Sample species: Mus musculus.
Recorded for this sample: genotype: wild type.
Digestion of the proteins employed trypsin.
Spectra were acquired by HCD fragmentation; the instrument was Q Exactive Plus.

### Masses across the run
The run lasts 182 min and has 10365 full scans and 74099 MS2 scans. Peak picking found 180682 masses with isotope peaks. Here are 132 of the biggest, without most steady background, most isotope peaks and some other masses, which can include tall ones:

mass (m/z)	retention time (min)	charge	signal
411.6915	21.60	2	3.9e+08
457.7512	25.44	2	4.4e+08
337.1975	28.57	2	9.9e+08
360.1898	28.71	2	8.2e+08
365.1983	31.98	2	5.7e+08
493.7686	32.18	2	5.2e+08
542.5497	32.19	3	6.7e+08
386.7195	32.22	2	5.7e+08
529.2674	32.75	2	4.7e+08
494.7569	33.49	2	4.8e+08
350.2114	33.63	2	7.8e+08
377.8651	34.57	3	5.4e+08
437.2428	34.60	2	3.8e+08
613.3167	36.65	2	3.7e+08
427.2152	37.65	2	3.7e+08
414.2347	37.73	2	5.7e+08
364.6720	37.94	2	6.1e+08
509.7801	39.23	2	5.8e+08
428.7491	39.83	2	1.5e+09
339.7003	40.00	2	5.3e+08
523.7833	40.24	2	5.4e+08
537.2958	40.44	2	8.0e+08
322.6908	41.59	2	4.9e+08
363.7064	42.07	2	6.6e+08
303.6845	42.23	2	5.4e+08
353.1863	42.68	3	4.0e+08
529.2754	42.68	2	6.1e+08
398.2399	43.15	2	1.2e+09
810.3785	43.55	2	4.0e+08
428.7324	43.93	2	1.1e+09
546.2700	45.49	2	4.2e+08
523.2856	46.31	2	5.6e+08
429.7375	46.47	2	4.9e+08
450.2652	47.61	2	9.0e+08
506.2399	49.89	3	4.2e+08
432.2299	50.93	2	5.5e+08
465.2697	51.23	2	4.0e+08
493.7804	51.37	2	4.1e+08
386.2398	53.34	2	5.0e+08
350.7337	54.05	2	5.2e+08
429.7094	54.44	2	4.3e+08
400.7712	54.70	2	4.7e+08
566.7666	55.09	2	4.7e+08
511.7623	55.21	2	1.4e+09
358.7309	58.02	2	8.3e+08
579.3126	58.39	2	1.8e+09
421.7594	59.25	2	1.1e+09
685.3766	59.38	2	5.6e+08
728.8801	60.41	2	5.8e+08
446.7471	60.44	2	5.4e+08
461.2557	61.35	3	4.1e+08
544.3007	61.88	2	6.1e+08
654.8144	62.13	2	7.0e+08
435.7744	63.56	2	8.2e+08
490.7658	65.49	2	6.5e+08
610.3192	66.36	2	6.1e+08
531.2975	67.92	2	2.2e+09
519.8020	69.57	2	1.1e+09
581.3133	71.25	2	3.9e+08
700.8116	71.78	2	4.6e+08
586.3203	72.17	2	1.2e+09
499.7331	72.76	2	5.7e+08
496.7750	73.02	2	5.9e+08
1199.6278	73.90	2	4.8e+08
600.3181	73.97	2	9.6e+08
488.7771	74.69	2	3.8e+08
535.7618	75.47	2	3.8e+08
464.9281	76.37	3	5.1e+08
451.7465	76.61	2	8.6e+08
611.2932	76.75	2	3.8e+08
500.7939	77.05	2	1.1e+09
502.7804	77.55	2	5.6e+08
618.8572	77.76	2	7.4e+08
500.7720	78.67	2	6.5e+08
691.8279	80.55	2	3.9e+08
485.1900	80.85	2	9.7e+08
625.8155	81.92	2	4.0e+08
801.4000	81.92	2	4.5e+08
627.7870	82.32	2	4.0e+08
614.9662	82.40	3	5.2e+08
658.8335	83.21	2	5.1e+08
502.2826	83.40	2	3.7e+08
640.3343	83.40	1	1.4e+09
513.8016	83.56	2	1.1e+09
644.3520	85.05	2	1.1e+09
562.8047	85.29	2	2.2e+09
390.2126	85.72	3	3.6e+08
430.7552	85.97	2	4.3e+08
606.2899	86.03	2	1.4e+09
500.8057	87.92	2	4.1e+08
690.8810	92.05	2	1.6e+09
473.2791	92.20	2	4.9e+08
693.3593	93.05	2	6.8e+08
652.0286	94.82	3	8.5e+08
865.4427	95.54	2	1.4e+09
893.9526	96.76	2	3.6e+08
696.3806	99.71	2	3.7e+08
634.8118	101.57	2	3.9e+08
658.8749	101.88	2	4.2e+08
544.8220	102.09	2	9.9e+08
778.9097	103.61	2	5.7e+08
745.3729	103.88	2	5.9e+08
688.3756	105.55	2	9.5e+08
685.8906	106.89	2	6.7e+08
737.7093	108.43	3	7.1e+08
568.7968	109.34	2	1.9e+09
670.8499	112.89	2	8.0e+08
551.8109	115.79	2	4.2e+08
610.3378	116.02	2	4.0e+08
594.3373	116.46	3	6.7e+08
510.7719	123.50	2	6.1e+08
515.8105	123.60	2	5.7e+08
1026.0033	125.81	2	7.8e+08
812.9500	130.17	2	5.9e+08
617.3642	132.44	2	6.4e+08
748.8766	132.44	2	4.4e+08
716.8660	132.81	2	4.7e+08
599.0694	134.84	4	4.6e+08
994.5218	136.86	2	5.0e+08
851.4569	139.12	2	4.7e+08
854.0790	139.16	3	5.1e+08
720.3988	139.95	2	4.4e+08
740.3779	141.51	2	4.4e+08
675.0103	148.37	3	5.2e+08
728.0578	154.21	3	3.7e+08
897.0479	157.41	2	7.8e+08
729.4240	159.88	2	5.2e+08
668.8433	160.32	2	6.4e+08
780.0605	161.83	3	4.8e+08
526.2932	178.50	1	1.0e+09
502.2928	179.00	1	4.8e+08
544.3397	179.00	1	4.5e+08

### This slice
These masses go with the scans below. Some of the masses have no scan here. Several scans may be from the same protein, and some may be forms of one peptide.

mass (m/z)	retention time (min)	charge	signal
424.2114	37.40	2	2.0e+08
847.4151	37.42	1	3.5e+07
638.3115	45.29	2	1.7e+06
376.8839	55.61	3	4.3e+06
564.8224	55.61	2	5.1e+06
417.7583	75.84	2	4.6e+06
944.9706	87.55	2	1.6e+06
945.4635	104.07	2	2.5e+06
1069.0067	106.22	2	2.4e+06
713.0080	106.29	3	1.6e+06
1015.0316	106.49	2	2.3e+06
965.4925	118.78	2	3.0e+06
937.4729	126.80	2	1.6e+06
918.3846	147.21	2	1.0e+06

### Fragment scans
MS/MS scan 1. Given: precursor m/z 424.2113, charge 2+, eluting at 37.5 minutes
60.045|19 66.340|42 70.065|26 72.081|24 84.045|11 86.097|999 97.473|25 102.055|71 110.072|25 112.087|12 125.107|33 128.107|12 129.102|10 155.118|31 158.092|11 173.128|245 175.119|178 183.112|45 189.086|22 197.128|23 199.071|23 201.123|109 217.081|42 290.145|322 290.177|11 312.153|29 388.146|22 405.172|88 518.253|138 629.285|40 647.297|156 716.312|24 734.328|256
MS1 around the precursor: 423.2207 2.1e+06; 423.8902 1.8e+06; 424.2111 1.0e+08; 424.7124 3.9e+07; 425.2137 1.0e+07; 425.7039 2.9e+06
Candidate: LSELDDR [confident]
Source protein: Vesicle-associated membrane protein 2 (Vamp2, P63044) (or a close relative)
Fragment annotation:
60.05  immonium S
84.05  immonium E-H2O
86.10  immonium L/I
102.06  immonium E
112.09  immonium R-NH3
158.09  y1-NH3
173.13  a2
175.12  y1
183.11  b2-H2O
189.09  internal SE-CO
199.07  internal SE-H2O
201.12  b2
217.08  internal SE
290.15  y2
312.15  b3-H2O
388.15  y3-NH3
405.17  y3
518.25  y4
629.29  y5-H2O
647.30  y5
716.31  y6-H2O
734.33  y6

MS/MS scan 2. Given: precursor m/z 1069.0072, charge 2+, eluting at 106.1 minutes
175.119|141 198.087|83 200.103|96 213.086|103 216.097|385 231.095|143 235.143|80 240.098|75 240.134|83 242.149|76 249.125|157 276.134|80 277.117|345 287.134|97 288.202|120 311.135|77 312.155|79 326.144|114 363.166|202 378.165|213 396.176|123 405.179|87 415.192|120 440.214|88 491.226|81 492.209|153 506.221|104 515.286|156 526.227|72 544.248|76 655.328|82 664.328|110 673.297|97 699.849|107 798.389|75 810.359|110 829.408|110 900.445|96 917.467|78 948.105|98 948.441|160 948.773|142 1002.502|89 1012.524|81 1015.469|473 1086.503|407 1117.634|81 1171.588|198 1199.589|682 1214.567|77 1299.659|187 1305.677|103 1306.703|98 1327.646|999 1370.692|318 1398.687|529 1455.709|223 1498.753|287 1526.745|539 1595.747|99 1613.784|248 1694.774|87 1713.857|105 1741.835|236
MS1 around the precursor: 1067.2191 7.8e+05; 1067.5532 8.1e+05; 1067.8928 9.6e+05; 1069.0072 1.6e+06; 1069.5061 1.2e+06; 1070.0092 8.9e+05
Candidate: LSELDDRADALQAGASQFET [confident]
Source protein: Vesicle-associated membrane protein 2 (Vamp2, P63044) (or a close relative)
Fragment annotation:
198.09  internal SQ-H2O
200.10  internal QA
216.10  internal SQ
231.10  y2-H2O
242.15  internal LQ
249.13  internal FE-CO
276.13  internal QF
277.12  internal FE
287.13  internal ASQ
312.16  b3-H2O
363.17  internal SQF
378.17  y3-H2O
396.18  y3
405.18  internal QFE
492.21  internal SQFE
506.22  y4-H2O
655.33  b12-H2O++
664.33  b12++
673.30  b6
699.85  b13++
798.39  b16-H2O++
810.36  y8
829.41  b7
900.45  b8
1015.47  b9
1086.50  b10
1171.59  a11
1199.59  b11
1299.66  a12
1327.65  b12
1370.69  a13
1398.69  b13
1455.71  b14
1498.75  a15
1526.75  b15
1595.75  b16-H2O
1613.78  b16
1694.77  y16
1741.84  b17

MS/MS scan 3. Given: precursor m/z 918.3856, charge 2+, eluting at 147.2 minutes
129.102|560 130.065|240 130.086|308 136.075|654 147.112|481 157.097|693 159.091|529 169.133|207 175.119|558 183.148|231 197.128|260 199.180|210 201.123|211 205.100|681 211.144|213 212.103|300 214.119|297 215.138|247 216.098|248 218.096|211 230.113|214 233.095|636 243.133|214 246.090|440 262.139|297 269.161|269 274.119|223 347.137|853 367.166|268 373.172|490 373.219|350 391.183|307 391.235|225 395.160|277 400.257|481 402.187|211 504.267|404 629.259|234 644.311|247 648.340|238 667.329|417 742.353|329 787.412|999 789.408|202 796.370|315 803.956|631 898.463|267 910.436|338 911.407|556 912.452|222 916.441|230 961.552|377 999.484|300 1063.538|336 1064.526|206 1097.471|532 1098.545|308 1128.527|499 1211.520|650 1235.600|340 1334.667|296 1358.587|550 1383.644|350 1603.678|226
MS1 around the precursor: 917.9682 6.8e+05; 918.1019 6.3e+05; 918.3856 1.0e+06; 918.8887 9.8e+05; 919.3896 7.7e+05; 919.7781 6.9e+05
Candidate: TMNMFNWDEYIEDK [confident]
Source protein: Sodium channel protein type 2 subunit alpha (Scn2a, B1AWN6)
Fragment annotation:
129.10  y1-H2O
130.09  y1-NH3
136.08  immonium Y
147.11  y1
159.09  immonium W
205.10  a2
233.10  b2
262.14  y2
347.14  b3
373.17  y3-H2O
391.18  y3
504.27  y4
667.33  y5
796.37  y6
1097.47  y8
1211.52  y9
1358.59  y10
1603.68  y12

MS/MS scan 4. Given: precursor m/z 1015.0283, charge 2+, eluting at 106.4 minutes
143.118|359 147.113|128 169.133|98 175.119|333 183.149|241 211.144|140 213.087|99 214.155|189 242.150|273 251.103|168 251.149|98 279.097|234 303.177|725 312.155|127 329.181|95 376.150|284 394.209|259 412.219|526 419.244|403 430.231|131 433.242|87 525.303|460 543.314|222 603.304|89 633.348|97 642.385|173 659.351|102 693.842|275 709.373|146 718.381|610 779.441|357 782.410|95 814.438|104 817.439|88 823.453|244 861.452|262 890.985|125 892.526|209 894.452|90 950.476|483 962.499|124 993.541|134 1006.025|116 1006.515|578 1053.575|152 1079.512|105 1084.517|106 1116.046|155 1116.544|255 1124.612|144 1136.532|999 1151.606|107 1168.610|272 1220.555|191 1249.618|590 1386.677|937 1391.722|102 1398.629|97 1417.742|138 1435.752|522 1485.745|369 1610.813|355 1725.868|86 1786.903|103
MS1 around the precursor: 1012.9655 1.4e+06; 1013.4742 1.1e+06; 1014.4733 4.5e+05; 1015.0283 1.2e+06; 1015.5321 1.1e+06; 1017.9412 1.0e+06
Candidate: RLQQTQAQVDEVVDIMR [fairly confident]
Source protein: Vesicle-associated membrane protein 2 (Vamp2, P63044)
Fragment annotation:
175.12  y1
419.24  y3
633.35  y5
861.45  y7
1006.03  precursor-H2O++
1006.52  precursor-NH3++
1053.58  b9
1168.61  b10
1485.75  y13-H2O
1610.81  b14

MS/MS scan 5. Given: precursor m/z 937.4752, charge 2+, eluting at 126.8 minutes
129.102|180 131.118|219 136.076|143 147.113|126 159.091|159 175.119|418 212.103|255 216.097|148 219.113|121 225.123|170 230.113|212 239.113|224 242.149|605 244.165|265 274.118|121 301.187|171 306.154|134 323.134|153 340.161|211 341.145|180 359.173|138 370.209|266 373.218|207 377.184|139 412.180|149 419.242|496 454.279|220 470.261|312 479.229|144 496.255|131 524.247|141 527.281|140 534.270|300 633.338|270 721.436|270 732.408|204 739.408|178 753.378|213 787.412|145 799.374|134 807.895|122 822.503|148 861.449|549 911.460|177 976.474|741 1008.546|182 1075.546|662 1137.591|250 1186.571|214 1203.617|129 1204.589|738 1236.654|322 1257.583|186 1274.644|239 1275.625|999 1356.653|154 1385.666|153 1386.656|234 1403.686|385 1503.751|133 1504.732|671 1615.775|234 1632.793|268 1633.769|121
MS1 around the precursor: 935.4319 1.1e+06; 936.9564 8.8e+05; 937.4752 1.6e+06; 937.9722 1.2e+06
Against scan 4, the neutral mass is about 155.11 Da lighter. Shared peaks include that scan's y1, y3, y5 and y7.
Candidate: LQQTQAQ[Deamidated]VDEVVDIMR [fairly confident]
Source protein: Vesicle-associated membrane protein 2 (Vamp2, P63044)
Fragment annotation:
175.12  y1
212.10  internal QT-H2O
225.12  b2-NH3
230.11  internal QT
242.15  b2
370.21  b3
419.24  y3
534.27  y4
633.34  y5
732.41  y6
807.90  y14-H2O++
861.45  y7
976.47  y8
1075.55  y9
1186.57  y10-H2O
1204.59  y10
1275.63  y11
1385.67  y12-H2O
1386.66  y12-NH3
1403.69  y12
1504.73  y13
1615.78  y14-NH3
1632.79  y14

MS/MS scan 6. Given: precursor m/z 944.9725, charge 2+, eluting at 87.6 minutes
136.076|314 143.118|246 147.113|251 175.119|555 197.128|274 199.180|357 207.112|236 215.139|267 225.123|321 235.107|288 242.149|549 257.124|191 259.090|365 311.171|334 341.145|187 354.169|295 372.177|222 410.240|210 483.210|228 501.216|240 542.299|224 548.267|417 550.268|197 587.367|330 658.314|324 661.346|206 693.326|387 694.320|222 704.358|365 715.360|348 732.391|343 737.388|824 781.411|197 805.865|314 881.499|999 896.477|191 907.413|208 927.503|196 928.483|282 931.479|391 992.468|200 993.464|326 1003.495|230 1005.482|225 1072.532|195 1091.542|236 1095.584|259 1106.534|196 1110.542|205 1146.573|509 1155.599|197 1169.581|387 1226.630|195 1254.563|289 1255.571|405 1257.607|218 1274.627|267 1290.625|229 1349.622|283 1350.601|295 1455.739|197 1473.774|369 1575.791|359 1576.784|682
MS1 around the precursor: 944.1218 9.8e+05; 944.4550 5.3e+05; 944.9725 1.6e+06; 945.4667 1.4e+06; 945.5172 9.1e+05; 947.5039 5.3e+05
Relative to scan 5, this peptide measures about 14.99 Da heavier. Recurring here: that scan's b2 and y1. Shifted by that mass: scan 5's y11 to 1290.63.
Candidate: LQQTQAQVDEVVDIM[Oxidation]R [fairly confident]
Source protein: Vesicle-associated membrane protein 2 (Vamp2, P63044)
Fragment annotation:
175.12  y1
225.12  b2-NH3
242.15  b2
550.27  y4
992.47  y8
1091.54  y9
1155.60  y10-CH4SO
1226.63  y11-CH4SO
1290.63  y11
1455.74  y13-CH4SO

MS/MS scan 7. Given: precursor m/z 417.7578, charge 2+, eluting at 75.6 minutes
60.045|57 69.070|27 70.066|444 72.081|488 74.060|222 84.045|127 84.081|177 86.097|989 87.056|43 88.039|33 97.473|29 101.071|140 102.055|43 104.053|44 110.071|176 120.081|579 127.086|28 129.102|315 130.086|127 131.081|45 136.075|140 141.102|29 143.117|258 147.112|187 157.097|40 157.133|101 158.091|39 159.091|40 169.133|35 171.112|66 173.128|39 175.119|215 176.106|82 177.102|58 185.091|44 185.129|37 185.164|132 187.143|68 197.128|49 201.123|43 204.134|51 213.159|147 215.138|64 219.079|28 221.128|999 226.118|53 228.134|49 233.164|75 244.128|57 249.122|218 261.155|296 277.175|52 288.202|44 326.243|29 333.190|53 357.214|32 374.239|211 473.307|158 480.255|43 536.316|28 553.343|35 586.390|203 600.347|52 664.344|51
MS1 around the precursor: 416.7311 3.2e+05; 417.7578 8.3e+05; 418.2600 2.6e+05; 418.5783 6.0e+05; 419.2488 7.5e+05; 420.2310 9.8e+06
Candidate: TFIVLNK [confident]
Source protein: Sodium channel protein type 2 subunit alpha (Scn2a, B1AWN6) (or a close relative)
Fragment annotation:
72.08  immonium V
74.06  a1
84.08  immonium K-NH3
86.10  immonium L/I
87.06  immonium N
120.08  immonium F
129.10  y1-H2O
130.09  y1-NH3
147.11  y1
185.16  internal IV-CO
213.16  internal IV
221.13  a2
228.13  internal LN
244.13  y2-NH3
249.12  b2
261.16  y2
326.24  internal IVL
357.21  y3-NH3
374.24  y3
473.31  y4
586.39  y5

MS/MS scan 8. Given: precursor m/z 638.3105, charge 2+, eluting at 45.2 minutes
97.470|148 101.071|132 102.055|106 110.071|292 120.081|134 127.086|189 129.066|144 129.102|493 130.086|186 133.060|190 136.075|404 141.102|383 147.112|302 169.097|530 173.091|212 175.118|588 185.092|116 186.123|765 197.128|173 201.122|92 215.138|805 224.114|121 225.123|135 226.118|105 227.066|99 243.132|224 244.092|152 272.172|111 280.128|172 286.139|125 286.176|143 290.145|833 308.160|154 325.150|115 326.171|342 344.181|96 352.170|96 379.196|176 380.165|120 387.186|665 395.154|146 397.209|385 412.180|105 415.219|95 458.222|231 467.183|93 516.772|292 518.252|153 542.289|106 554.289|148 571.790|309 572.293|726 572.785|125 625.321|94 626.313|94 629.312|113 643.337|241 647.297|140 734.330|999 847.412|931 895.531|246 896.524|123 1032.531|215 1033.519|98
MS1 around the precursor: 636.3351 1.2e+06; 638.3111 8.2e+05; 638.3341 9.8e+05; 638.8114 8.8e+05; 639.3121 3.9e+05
Against scan 1, this peptide measures about 428.20 Da heavier. Recurring here: that scan's y1, y2, y4, y5 and y6.
Candidate: DQK[Carbamidomethyl]LSELDDR [fairly confident]
Source protein: Vesicle-associated membrane protein 2 (Vamp2, P63044) (or a close relative)
Fragment annotation:
101.07  immonium Q
102.06  immonium E
175.12  y1
227.07  b2-NH3
244.09  b2
290.15  y2
412.18  b3-NH3
516.77  y8++
518.25  y4
542.29  b4
571.79  y9-H2O++
629.31  precursor-H2O++
647.30  y5
734.33  y6
847.41  y7
1032.53  y8

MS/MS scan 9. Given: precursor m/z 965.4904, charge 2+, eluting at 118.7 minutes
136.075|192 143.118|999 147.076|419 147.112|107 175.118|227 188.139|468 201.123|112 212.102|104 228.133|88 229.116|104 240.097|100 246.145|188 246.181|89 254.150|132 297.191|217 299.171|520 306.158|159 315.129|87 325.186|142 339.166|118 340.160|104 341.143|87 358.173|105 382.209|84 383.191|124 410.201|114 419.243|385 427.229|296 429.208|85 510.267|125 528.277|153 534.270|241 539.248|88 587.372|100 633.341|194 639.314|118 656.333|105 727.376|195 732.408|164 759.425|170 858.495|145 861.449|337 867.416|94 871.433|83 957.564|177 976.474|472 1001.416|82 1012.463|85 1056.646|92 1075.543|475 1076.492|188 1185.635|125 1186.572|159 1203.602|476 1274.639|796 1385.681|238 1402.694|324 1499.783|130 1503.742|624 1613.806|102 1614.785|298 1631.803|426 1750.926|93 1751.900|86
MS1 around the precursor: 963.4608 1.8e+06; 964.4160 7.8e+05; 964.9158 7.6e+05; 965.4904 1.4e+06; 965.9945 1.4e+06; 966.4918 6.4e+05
Candidate: [Carbamidomethyl]-LQQTQAQVDEVVDIMR [tentative]
Source protein: Vesicle-associated membrane protein 2 (Vamp2, P63044), if the peptide is right
Fragment annotation:
143.12  a1
175.12  y1
201.12  internal EV-CO
228.13  internal QV
229.12  internal EV
299.17  b2
306.16  y2
340.16  internal QQT-H2O
358.17  internal QQT
410.20  b3-NH3
419.24  y3
427.23  b3
429.21  internal QTQA
510.27  b4-H2O
528.28  b4
534.27  y4
633.34  y5
639.31  b5-NH3
656.33  b5
727.38  b6
732.41  y6
861.45  y7
871.43  y15-H2O++
976.47  y8
1075.54  y9
1186.57  y10-NH3
1203.60  y10
1274.64  y11
1385.68  y12-NH3
1402.69  y12
1503.74  y13
1613.81  y14-H2O
1614.79  y14-NH3
1631.80  y14

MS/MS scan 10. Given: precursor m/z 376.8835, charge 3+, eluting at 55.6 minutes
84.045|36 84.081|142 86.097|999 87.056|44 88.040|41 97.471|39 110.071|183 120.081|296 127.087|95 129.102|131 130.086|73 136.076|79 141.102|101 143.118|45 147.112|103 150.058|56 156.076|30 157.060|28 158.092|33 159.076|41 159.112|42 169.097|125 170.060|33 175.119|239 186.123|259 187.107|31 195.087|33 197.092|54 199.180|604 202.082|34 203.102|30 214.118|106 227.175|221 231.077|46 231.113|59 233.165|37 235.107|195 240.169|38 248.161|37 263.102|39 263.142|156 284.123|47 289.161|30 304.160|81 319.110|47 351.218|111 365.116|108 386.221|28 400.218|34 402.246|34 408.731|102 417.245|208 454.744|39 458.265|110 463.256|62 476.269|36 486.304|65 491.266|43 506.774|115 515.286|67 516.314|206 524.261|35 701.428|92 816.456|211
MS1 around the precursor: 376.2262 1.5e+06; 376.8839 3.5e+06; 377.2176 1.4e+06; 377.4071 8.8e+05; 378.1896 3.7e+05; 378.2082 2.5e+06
Candidate: VNVDK[Carbamidomethyl]VLER [fairly confident]
Source protein: Vesicle-associated membrane protein 2 (Vamp2, P63044) (or a close relative)
Fragment annotation:
84.05  immonium E-H2O
86.10  immonium L/I
87.06  immonium N
88.04  immonium D
158.09  y1-NH3
175.12  y1
186.12  a2
197.09  b2-NH3
214.12  b2
304.16  y2
351.22  y5++
400.22  y3-NH3
408.73  y6++
417.25  y3
458.27  y7++
506.77  y8-NH3++
515.29  y8++
516.31  y4
701.43  y5
816.46  y6

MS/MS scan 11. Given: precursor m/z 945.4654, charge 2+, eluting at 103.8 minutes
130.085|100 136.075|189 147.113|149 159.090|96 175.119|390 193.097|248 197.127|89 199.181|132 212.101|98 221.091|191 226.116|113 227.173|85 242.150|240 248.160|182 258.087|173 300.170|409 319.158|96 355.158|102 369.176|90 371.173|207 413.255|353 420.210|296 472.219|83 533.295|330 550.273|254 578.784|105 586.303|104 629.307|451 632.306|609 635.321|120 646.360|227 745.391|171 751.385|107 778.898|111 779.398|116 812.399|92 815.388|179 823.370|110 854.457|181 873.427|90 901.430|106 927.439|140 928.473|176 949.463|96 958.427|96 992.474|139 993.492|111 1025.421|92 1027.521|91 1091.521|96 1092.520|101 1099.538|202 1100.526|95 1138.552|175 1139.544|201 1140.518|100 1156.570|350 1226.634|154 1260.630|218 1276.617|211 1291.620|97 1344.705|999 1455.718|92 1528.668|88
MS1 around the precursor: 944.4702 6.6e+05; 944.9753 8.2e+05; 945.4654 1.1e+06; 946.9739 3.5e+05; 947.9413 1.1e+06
Candidate: LQQTQAQ[Deamidated]VDEVVDIM[Oxidation]R [doubtful]
Source protein: Vesicle-associated membrane protein 2 (Vamp2, P63044), if the peptide is right
Fragment annotation:
175.12  y1
242.15  b2
550.27  y4
632.31  y5-NH3
928.47  y8-CH4SO
992.47  y8
1291.62  y11
1455.72  b13

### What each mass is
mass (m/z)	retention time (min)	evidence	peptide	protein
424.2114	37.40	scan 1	LSELDDR	Vamp2 (or a close relative)
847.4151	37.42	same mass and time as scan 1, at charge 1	LSELDDR	Vamp2 (or a close relative)
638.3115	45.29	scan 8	DQK[Carbamidomethyl]LSELDDR	Vamp2 (or a close relative)
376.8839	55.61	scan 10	VNVDK[Carbamidomethyl]VLER	Vamp2 (or a close relative)
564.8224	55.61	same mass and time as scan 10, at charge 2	VNVDK[Carbamidomethyl]VLER	Vamp2 (or a close relative)
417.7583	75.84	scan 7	TFIVLNK	Scn2a (or a close relative)
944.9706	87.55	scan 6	LQQTQAQVDEVVDIM[Oxidation]R	Vamp2
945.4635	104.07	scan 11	LQQTQAQ[Deamidated]VDEVVDIM[Oxidation]R (only a guess)	Vamp2, if the peptide is right
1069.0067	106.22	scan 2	LSELDDRADALQAGASQFET	Vamp2 (or a close relative)
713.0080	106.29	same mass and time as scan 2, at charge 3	LSELDDRADALQAGASQFET	Vamp2 (or a close relative)
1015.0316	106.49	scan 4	RLQQTQAQVDEVVDIMR	Vamp2
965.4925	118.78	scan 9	[Carbamidomethyl]-LQQTQAQVDEVVDIMR (only a guess)	Vamp2, if the peptide is right
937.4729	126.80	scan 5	LQQTQAQ[Deamidated]VDEVVDIMR	Vamp2
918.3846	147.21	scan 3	TMNMFNWDEYIEDK	Scn2a

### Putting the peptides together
- Scans 1, 2, 4, 5, 6, 8 and 10: 6 peptides of Vesicle-associated membrane protein 2 (Vamp2, P63044). These scans cover residues 31-79 of its 116 residues. 4 of the peptides could also come from a close relative. Scans 9 and 11 may belong here too.
- Scans 3 and 7: 2 peptides of Sodium channel protein type 2 subunit alpha (Scn2a, B1AWN6). These scans cover residues 90-96 and 310-323 of its 2006 residues. 1 of the peptides could also come from a close relative.